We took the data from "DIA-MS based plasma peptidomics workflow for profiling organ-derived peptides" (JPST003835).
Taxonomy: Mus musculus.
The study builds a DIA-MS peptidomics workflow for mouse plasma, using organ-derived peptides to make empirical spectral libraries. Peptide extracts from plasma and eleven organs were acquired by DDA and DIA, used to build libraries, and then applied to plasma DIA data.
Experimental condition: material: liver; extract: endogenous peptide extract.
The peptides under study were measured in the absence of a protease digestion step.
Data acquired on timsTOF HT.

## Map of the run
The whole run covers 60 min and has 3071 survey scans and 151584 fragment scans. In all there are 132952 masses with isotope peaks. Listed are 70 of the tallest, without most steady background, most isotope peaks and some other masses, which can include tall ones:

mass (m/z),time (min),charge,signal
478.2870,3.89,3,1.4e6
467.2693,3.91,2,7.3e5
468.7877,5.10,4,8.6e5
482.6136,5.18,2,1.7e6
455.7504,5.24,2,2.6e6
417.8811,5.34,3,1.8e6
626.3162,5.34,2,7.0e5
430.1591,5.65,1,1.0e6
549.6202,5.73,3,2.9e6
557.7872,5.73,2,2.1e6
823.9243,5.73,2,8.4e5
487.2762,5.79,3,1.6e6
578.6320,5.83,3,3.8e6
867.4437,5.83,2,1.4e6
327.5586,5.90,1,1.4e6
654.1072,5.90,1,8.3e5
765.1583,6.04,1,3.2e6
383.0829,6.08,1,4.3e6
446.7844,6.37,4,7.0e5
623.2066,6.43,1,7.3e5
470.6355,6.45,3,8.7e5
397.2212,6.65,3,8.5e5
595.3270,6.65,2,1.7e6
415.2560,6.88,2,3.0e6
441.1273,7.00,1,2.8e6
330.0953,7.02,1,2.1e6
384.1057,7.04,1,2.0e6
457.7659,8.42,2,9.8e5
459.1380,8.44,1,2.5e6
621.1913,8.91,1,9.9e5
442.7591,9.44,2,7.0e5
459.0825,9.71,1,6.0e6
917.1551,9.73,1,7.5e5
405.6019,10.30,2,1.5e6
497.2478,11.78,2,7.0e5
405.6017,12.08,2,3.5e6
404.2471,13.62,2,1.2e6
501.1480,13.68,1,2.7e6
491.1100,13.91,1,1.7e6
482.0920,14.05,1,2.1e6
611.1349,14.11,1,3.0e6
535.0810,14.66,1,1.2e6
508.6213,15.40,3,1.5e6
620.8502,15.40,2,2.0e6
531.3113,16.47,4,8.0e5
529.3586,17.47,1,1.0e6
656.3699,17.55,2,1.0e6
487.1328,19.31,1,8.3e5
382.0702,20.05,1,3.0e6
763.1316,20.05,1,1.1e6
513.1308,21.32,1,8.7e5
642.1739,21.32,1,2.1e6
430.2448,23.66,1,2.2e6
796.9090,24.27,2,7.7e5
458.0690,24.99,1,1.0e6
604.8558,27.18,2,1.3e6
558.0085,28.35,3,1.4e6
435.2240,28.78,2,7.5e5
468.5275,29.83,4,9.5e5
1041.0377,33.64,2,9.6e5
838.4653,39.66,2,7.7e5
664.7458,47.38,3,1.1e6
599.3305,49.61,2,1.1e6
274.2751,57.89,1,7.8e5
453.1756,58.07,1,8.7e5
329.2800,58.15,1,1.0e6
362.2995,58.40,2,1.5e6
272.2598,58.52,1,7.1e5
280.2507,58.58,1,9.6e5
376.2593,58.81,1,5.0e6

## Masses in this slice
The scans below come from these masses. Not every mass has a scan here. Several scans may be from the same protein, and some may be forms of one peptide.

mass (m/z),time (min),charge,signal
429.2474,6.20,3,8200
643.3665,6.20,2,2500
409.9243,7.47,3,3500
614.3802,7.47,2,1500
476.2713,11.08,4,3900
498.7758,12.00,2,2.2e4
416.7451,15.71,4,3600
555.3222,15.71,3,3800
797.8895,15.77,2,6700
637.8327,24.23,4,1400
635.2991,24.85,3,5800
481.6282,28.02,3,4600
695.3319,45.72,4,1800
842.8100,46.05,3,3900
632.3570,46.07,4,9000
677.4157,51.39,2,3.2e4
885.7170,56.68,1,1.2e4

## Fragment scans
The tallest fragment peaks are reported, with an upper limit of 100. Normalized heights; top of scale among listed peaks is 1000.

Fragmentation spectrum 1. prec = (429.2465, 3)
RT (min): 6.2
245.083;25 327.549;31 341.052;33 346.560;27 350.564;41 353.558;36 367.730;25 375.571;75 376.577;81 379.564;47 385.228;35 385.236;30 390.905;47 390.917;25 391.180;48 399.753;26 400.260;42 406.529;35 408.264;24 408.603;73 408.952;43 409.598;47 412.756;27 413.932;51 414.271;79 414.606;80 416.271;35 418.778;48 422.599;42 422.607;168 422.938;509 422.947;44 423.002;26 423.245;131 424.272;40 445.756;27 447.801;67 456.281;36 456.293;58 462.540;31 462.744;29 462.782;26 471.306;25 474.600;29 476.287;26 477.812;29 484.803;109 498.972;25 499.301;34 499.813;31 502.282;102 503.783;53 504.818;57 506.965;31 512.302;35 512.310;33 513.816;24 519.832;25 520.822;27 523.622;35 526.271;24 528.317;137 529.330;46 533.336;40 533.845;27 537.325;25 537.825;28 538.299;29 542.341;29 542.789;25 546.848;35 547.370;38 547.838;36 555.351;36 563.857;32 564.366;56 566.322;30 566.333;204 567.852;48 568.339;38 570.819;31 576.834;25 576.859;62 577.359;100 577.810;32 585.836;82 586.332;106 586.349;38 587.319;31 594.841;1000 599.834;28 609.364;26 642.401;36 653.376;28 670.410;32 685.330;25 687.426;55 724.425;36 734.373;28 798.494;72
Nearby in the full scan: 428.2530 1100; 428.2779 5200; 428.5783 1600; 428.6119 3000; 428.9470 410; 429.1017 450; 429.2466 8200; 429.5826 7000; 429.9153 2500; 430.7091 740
Top candidate: PGKLRSGAKLGSD
Estimated confidence: near certain, 99%
Annotation:
y4	391.180
y8	734.373
y10^2+	502.282
y11^2+	566.333
y12^2+	594.841
b10^2+	504.818
b11^2+	533.336
y12-H2O^2+	585.836
y12-NH3^2+	586.332
b12-H2O^2+	567.852
b12-NH3^2+	568.339
parent-H2O^3+	423.245

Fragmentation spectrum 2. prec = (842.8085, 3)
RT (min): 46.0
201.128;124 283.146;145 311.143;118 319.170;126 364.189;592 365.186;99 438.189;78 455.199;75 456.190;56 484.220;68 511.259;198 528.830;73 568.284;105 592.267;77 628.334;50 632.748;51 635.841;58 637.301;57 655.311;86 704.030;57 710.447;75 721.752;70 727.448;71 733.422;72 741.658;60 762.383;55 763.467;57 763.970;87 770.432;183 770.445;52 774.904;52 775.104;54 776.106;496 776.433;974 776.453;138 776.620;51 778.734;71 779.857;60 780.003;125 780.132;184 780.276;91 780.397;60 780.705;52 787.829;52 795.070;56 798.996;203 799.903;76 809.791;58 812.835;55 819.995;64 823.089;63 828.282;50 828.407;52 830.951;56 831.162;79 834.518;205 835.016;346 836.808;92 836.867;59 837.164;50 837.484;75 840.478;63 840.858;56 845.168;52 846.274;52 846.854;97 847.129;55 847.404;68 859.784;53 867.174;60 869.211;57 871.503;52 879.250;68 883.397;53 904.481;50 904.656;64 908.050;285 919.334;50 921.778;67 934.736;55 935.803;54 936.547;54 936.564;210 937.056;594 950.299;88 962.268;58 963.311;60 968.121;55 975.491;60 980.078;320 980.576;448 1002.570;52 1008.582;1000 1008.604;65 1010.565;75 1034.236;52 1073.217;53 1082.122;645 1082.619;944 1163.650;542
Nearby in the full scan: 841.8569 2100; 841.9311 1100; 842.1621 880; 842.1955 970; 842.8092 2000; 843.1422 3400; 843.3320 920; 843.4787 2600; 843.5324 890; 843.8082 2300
Top candidate: TVYFGSGFAAPFFIVRHQLLKK
Estimated confidence: very likely, 90%
Annotation:
y12^2+	763.467
y13^2+	798.996
y14^2+	834.518
y15^2+	908.050
y16^2+	936.547
y17^2+	980.078
y18^2+	1008.582
y19^2+	1082.122
y19^3+	721.752
y20^2+	1163.650
y20^3+	776.106
b2	201.128
b3	364.189
b4	511.259
b5	568.284
b6	655.311
b6-H2O	637.301
parent-H2O^3+	836.808
internal YFGS	455.199
y12^2+ M+1	763.970
y20^3+ M+1	776.433
y14^2+ M+1	835.016
y17^2+ M+1	980.576
y19^2+ M+1	1082.619

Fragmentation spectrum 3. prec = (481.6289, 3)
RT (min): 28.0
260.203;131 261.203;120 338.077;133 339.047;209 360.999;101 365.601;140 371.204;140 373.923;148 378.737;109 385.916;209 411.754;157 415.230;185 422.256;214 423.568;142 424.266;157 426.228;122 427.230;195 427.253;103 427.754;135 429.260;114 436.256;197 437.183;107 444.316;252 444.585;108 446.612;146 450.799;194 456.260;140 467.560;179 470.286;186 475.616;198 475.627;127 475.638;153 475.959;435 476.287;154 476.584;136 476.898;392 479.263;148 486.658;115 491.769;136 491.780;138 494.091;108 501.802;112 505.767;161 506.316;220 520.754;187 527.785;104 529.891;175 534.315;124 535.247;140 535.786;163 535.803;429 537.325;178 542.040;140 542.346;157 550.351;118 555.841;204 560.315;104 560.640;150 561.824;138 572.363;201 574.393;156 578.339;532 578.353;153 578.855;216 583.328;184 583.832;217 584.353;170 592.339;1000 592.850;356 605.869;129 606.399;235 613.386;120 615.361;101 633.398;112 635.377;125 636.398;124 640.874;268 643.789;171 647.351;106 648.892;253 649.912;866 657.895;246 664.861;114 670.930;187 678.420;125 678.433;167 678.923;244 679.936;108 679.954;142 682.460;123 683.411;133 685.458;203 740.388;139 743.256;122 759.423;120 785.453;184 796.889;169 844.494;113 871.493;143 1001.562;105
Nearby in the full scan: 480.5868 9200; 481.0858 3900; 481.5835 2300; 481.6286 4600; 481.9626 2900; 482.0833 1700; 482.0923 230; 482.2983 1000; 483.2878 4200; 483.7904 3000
Top candidate: SGSLREKLQAILK
Estimated confidence: near certain, 99%
Annotation:
y4	444.316
y6	685.458
y10^2+	606.399
y11^2+	649.912
y12^2+	678.420
b8	871.493
b8^2+	436.256
b10^2+	535.803
b11^2+	592.339
b12^2+	648.892
b7-NH3^2+	371.204
b8-H2O^2+	427.253
b9-NH3^2+	491.769
b11-H2O^2+	583.328
b11-NH3^2+	583.832
parent-H2O^3+	475.627
parent-NH3^3+	475.959

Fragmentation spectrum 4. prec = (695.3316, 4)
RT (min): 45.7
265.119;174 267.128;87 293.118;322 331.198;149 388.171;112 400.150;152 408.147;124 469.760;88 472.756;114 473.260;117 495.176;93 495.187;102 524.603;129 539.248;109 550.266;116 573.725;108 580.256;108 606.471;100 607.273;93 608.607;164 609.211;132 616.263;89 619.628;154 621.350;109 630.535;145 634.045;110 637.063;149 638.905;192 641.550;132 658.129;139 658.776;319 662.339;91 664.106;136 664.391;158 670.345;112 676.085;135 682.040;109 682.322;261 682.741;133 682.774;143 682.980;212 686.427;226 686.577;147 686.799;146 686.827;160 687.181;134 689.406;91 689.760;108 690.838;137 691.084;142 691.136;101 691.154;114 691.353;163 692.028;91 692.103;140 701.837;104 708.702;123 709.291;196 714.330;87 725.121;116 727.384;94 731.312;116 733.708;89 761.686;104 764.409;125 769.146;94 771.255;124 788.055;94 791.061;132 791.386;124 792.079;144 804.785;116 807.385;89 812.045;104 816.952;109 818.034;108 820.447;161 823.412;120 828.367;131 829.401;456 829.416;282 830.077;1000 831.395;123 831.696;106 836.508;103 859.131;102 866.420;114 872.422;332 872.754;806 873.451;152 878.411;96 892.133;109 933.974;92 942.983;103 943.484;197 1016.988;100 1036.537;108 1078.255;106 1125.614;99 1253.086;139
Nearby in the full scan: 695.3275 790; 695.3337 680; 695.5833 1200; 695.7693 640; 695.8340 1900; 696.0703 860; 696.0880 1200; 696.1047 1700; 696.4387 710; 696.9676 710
Top candidate: YEDSNVWHDLSDFLIFNKSHPSK
Estimated confidence: very likely, 90%
Annotation:
y3	331.198
y8^2+	472.756
y14^2+	816.952
y16^2+	942.983
y20^3+	791.061
y21^3+	829.401
y22^3+	872.422
b2	293.118
b3	408.147
b4	495.176
b5	609.211
b9^2+	573.725
b12^2+	731.312
y16-H2O^2+	933.974
a2	265.119
parent-H2O^4+	690.838
parent-NH3^4+	691.084
y8^2+ M+1	473.260
y22^3+ M+1	872.754
y16^2+ M+1	943.484

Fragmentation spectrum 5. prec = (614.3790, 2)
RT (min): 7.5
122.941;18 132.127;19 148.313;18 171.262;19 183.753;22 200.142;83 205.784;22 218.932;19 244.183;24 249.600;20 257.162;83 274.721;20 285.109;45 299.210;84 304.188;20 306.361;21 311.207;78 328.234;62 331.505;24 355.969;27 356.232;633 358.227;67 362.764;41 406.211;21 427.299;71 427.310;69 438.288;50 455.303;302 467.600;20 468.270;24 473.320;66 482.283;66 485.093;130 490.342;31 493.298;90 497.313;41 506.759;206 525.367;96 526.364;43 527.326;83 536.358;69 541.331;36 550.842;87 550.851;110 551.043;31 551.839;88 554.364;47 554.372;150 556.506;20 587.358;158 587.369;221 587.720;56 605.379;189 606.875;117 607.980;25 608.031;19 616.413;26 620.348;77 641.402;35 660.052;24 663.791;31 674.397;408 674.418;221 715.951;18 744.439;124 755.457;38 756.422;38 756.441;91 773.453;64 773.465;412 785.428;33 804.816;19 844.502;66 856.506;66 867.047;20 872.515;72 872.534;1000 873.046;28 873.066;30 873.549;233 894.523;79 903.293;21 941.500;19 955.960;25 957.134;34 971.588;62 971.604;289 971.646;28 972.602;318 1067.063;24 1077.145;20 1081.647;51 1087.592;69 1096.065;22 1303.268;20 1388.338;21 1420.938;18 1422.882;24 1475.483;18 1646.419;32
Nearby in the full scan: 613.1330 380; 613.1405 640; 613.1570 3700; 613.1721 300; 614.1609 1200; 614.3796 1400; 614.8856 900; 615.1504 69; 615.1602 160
Top candidate: GAKVVVSGGRGLK
Estimated confidence: near certain, 99%
Annotation:
y4	473.320
y6	587.358
y7	674.397
y8	773.465
y9	872.534
y10	971.604
b3	257.162
b4	356.232
b5	455.303
b6	554.364
b7	641.402
b12	1081.647
b12^2+	541.331
y3-H2O	299.210
y8-H2O	755.457
y8-NH3	756.441
b6-H2O	536.358
b10-NH3	894.523
a4	328.234
parent-H2O^2+	605.379
internal AK	200.142
y10 M+1	972.602

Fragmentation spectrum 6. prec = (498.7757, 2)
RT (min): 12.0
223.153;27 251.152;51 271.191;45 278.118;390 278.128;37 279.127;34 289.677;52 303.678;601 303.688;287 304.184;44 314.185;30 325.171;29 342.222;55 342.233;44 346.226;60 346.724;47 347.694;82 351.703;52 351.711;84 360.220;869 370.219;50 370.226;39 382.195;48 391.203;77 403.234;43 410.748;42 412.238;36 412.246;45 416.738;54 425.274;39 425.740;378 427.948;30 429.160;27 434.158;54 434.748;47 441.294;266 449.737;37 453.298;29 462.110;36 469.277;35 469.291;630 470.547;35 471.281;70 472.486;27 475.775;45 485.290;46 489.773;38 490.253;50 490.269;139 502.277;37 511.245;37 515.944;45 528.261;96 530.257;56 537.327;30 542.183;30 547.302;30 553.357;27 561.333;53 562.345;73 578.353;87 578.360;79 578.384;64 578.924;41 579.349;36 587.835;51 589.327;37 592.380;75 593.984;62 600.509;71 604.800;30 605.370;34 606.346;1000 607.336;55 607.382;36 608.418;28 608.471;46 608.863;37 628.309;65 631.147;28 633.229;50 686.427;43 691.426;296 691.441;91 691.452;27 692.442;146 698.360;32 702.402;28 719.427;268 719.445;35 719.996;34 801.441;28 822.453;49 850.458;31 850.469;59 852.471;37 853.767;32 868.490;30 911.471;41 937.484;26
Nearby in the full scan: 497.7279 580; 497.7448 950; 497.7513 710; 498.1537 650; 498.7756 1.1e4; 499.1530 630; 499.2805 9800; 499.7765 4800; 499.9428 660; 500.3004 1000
Top candidate: RAAAVHLMQ
Estimated confidence: near certain, 99%
Annotation:
y2	278.118
y3	391.203
y4	528.261
y6	698.360
b4	370.219
b5	469.291
b6	606.346
b6^2+	303.678
b7	719.427
b7^2+	360.220
b8	850.469
b8^2+	425.740
b6-NH3	589.327
b7-NH3	702.402
b7-NH3^2+	351.703
b8-H2O^2+	416.738
a3	271.191
a4	342.222
a5	441.294
a6	578.353
a7	691.441
parent-H2O^2+	489.773
parent-NH3^2+	490.269
internal HL	251.152
internal HLM	382.195

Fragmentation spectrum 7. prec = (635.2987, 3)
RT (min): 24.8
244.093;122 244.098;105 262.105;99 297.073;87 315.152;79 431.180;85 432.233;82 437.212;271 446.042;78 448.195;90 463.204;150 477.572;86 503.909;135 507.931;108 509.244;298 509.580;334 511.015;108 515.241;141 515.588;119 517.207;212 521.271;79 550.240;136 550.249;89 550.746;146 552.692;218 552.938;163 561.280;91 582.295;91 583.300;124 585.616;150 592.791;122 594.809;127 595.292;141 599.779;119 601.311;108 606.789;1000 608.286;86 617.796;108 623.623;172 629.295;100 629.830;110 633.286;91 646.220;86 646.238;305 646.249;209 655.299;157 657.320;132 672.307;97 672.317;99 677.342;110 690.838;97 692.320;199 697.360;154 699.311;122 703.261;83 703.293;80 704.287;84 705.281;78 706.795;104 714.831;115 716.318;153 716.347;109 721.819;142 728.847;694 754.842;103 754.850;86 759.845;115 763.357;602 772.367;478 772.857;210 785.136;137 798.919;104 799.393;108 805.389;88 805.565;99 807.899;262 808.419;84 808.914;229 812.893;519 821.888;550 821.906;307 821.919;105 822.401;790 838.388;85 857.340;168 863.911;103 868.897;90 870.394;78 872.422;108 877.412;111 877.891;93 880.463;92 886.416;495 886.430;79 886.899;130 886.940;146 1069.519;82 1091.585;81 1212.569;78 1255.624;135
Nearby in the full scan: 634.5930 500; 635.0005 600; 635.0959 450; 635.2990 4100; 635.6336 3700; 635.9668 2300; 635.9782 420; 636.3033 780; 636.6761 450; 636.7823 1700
Top candidate: SHYEEGPGKNLPFSVEN
Estimated confidence: near certain, 99%
Annotation:
y2	262.105
y4	448.195
y6	692.320
y11^2+	601.311
y12^2+	629.830
b4	517.207
b5	646.249
b6	703.261
b8	857.340
b10^2+	550.240
b11	1212.569
b11^2+	606.789
b12^2+	655.299
b13^2+	728.847
b14^2+	772.367
b15^2+	821.888
b16^2+	886.416
y2-H2O	244.093
y4-NH3	431.180
y11-NH3^2+	592.791
b14-H2O^2+	763.357
b15-H2O^2+	812.893
b16-H2O^2+	877.412
b16-NH3^2+	877.891
parent-H2O^3+	629.295
b10^2+ M+1	550.746

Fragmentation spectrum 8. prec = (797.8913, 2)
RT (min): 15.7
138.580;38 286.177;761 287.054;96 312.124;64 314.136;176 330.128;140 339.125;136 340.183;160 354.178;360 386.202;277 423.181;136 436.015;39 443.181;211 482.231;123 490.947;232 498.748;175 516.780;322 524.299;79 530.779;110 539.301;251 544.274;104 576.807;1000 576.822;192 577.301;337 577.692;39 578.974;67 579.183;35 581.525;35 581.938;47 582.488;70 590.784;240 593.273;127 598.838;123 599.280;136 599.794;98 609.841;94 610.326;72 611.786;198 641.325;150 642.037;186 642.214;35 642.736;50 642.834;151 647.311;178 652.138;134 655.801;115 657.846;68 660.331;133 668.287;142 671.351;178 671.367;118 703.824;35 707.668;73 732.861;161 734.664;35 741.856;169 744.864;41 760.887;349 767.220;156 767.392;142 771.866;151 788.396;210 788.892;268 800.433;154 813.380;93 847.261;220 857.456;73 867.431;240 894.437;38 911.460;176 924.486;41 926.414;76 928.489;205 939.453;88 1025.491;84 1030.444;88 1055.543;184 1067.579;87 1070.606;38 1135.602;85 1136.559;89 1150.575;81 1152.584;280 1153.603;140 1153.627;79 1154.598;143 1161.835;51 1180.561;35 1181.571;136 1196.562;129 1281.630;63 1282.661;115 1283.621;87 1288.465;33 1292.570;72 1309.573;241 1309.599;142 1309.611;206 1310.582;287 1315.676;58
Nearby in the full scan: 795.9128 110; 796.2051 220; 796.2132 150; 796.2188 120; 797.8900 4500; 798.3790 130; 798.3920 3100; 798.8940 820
Top candidate: [Acetyl]-AAEEPQQQKQEPLG
Estimated confidence: near certain, 99%
Annotation:
y3	286.177
y6	671.367
y9	1055.543
y10	1152.584
y10^2+	576.807
y11	1281.630
y11^2+	641.325
b3	314.136
b4	443.181
b6	668.287
b10	1180.561
b10^2+	590.784
b11	1309.599
b12^2+	703.824
y13-NH3^2+	732.861
b11-NH3	1292.570
parent-H2O^2+	788.892
internal AEE	330.128
internal PQQ	354.178
internal KQE	386.202
internal PQQQK	610.326

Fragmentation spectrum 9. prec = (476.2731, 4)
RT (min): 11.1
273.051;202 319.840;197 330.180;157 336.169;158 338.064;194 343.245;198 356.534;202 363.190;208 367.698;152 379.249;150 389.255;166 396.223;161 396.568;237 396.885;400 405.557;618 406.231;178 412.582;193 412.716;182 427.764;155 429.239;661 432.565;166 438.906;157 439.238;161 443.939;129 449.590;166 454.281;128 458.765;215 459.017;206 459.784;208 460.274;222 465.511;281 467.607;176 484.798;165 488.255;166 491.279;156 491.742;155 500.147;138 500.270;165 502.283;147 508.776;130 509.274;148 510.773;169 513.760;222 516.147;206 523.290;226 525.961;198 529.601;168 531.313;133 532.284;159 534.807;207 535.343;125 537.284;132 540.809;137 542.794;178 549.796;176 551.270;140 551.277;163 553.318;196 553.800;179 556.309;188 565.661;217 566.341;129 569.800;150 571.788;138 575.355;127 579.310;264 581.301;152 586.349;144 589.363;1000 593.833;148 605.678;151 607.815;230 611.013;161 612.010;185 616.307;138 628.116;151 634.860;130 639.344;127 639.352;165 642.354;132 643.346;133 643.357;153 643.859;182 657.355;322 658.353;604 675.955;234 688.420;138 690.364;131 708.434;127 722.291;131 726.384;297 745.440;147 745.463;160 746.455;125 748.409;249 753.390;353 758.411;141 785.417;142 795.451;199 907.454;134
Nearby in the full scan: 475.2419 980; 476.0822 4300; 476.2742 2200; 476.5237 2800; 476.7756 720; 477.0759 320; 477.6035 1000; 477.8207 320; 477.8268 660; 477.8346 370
Top candidate: AHNRHYKHLGVLSTLR
Estimated confidence: very likely, 90%
Annotation:
y3	389.255
y5	589.363
y7	745.463
y15^3+	611.013
b5	616.307
b7	907.454
b9^2+	579.310
b10^2+	607.815
b11^2+	657.355
b8-H2O^2+	513.760
b13-H2O^2+	748.409

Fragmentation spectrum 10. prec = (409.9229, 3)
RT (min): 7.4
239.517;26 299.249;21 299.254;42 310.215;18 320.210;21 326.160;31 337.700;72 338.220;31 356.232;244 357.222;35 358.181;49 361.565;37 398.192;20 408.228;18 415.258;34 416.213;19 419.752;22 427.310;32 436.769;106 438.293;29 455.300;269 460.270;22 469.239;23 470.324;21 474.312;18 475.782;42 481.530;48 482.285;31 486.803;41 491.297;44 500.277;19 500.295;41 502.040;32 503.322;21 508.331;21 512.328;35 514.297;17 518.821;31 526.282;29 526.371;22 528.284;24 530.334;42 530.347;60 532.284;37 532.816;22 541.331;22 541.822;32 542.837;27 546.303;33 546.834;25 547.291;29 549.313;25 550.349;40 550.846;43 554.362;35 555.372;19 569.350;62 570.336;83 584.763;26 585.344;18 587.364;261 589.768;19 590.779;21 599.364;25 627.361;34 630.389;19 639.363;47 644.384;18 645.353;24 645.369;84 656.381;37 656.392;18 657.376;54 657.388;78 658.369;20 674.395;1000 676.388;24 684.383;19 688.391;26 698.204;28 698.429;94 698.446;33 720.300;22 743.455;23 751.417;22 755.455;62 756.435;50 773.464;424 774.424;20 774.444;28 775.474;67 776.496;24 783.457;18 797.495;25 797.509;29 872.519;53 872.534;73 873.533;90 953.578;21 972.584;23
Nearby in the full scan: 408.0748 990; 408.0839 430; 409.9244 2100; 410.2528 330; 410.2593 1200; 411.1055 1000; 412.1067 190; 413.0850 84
The same neutral mass as scan 5, at another charge and at about the same time. Recurring here: scan 5's b4, b5, b6, b12^2+, y6, y7, y8 and y9.
Top candidate: GAKVVVSGGRGLK
Estimated confidence: near certain, 99%
Annotation:
y5	530.347
y6	587.364
y7	674.395
y7^2+	337.700
y8	773.464
y9	872.534
y9^2+	436.769
y11^2+	550.349
b4	356.232
b5	455.300
b6	554.362
b8	698.429
b9	755.455
b12^2+	541.331
y6-NH3	570.336
y7-H2O	656.381
y7-NH3	657.376
y8-NH3	756.435
y10-H2O	953.578
b4-H2O	338.220
b11-H2O^2+	475.782
b12-NH3^2+	532.816
a6	526.371
internal SGGR	358.181
y11^2+ M+1	550.846

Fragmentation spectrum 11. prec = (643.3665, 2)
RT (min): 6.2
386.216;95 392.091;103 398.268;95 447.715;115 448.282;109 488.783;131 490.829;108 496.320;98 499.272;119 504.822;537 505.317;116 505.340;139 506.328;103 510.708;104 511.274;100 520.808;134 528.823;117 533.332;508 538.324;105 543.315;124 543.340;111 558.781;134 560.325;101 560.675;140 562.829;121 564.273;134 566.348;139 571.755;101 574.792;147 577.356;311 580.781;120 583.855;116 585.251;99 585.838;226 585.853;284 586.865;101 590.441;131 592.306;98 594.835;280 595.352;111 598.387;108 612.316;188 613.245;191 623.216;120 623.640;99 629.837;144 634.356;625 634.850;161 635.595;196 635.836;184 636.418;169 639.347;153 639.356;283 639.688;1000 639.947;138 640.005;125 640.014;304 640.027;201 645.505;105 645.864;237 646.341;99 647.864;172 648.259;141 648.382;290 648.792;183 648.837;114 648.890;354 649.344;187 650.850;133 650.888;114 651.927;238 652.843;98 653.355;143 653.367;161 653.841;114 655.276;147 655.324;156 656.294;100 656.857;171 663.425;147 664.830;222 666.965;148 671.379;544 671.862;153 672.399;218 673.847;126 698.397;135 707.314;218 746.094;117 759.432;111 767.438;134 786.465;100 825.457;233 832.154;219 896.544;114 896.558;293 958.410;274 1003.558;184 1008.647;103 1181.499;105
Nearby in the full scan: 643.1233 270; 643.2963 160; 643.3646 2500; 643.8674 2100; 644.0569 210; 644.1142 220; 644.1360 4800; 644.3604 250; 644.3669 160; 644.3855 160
The same neutral mass as scan 1, at another charge and at about the same time. The peaks in common include scan 1's b10^2+, b11^2+ and y12^2+.
Top candidate: PGKLRSGAKLGSD
Estimated confidence: near certain, 99%
Annotation:
y10	1003.558
y12^2+	594.835
b8	767.438
b9^2+	448.282
b10	1008.647
b10^2+	504.822
b11^2+	533.332
y12-H2O^2+	585.838
parent-H2O^2+	634.356
parent-NH3^2+	634.850

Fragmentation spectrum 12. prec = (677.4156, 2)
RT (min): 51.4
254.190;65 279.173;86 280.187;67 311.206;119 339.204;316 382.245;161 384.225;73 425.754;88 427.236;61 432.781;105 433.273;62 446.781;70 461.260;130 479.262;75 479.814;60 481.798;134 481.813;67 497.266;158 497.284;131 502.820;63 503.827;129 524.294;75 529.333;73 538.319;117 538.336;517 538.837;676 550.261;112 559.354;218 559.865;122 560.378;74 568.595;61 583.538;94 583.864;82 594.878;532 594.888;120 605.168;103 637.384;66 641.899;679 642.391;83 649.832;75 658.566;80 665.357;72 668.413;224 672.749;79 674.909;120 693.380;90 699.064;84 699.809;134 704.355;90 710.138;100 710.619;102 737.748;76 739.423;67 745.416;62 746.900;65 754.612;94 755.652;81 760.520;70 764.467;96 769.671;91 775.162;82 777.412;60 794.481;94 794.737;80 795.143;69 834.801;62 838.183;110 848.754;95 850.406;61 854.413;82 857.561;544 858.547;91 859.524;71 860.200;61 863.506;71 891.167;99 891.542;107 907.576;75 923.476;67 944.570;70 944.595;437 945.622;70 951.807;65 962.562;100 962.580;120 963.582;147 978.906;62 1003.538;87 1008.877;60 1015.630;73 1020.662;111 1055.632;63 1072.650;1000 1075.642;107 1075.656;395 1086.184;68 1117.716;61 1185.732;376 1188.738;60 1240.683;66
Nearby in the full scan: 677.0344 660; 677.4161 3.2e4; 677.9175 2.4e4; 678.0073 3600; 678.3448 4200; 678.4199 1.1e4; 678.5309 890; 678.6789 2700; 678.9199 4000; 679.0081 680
Top candidate: APLGASPRLVLLF
Estimated confidence: near certain, 99%
Annotation:
y2	279.173
y6	760.520
y7	857.561
y8	944.595
y9	1015.630
y10	1072.650
y11	1185.732
y12^2+	641.899
b4	339.204
b6	497.266
b9	863.506
b10	962.580
b10^2+	481.798
b11	1075.656
b11^2+	538.336
b12	1188.738
b12^2+	594.878
y10-NH3	1055.632
b6-H2O	479.262
b10-H2O	944.570
b11-H2O^2+	529.333
a3	254.190
a4	311.206
parent-H2O^2+	668.413
b11^2+ M+1	538.837

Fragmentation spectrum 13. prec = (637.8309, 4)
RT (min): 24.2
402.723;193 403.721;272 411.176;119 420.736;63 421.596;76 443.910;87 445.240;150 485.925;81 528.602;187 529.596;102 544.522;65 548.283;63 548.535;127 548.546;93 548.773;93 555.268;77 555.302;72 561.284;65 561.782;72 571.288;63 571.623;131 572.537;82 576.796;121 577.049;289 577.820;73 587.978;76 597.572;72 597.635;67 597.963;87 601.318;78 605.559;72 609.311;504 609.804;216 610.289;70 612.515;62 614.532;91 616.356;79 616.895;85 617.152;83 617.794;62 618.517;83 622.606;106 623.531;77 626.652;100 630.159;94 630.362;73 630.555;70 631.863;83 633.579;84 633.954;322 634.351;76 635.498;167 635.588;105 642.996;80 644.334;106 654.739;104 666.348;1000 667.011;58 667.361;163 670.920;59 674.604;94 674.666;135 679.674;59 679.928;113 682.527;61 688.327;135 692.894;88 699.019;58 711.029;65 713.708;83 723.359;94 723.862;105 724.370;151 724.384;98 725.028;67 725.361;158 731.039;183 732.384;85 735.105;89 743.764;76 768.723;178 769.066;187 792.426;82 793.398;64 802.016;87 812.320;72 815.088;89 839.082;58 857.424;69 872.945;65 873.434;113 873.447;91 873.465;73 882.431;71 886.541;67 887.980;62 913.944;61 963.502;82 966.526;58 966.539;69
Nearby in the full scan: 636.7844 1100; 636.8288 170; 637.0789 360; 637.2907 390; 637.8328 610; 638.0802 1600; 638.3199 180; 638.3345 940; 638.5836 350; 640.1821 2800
Top candidate: LMLHQTIQHDPLTTDLRSSADR
Estimated confidence: very likely, 90%
Annotation:
y7^2+	402.723
y10^2+	561.284
y12^2+	666.348
y13^2+	723.862
y14^3+	528.602
y15^3+	571.288
y17^2+	963.502
y19^3+	731.039
b6	724.384
b10^2+	609.311
b15^2+	872.945
parent-NH3^4+	633.579
y10^2+ M+1	561.782
y13^2+ M+1	724.370
b15^2+ M+1	873.447

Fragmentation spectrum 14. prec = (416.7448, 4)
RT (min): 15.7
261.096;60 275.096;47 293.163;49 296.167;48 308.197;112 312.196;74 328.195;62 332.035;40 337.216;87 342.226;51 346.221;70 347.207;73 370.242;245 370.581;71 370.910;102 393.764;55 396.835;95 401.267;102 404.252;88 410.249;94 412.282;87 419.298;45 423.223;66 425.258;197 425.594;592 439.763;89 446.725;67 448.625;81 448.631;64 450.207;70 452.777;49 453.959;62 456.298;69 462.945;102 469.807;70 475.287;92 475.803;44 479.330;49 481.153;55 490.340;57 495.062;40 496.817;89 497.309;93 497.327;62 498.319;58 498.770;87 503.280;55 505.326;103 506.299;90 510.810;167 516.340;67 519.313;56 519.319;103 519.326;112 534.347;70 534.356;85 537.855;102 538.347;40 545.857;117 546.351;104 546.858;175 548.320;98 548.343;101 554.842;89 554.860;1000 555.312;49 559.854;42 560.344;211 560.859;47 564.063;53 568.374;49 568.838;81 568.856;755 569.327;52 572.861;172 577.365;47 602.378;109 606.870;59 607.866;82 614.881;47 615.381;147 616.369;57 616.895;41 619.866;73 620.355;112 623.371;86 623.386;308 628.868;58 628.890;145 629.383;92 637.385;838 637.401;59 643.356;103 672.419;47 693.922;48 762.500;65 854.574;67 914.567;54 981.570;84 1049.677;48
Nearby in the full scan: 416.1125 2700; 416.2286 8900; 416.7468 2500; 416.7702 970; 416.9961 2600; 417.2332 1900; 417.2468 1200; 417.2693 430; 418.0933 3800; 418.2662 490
Top candidate: ERLIRRAAAVHLMQ
Estimated confidence: very likely, 90%
Annotation:
y9^2+	498.770
b9^2+	519.319
b10^2+	568.856
b11^2+	637.385
b11^3+	425.258
b12^2+	693.922
b12^3+	462.945
b6-NH3^2+	404.252
b7-NH3^2+	439.763
b8-NH3^2+	475.287
b9-NH3^2+	510.810
b10-H2O^2+	559.854
b10-NH3^2+	560.344
b11-NH3^2+	628.868
internal IRRA	497.327

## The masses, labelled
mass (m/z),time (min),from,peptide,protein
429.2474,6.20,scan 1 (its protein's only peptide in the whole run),PGKLRSGAKLGSD,Ddx21 (rests on one peptide)
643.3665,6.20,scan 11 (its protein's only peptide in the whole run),PGKLRSGAKLGSD,Ddx21 (rests on one peptide)
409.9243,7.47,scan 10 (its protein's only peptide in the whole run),GAKVVVSGGRGLK,Etfa (rests on one peptide)
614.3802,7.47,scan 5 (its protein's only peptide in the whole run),GAKVVVSGGRGLK,Etfa (rests on one peptide)
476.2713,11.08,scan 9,AHNRHYKHLGVLSTLR,Slc25a16
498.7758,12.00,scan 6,RAAAVHLMQ,Ttc38
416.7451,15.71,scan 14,ERLIRRAAAVHLMQ,Ttc38
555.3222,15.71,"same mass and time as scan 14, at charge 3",ERLIRRAAAVHLMQ,Ttc38
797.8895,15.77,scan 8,[Acetyl]-AAEEPQQQKQEPLG,Otub1
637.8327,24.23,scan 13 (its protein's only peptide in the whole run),LMLHQTIQHDPLTTDLRSSADR,Cxxc1 (rests on one peptide)
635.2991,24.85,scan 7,SHYEEGPGKNLPFSVEN,Cox7c
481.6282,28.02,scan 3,SGSLREKLQAILK,Pxmp4
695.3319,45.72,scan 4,YEDSNVWHDLSDFLIFNKSHPSK,Pxmp4
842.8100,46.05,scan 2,TVYFGSGFAAPFFIVRHQLLKK,Cox7c
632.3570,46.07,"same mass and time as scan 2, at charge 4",TVYFGSGFAAPFFIVRHQLLKK,Cox7c
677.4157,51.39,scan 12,APLGASPRLVLLF,Pmvk
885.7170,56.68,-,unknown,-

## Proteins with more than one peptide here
- Scans 2 and 7: 2 peptides of Cytochrome c oxidase subunit 7C, mitochondrial (Cox7c, P17665). These scans cover residues 17-33 and 42-63 of its 63 residues.
- Scans 3 and 4: 2 peptides of Peroxisomal membrane protein 4 (Pxmp4, Q9JJW0). These scans cover residues 57-69 and 190-212 of its 212 residues.
- Scans 6 and 14: 2 peptides of Tetratricopeptide repeat protein 38 (Ttc38, A3KMP2). These scans cover residues 452-465 of its 465 residues.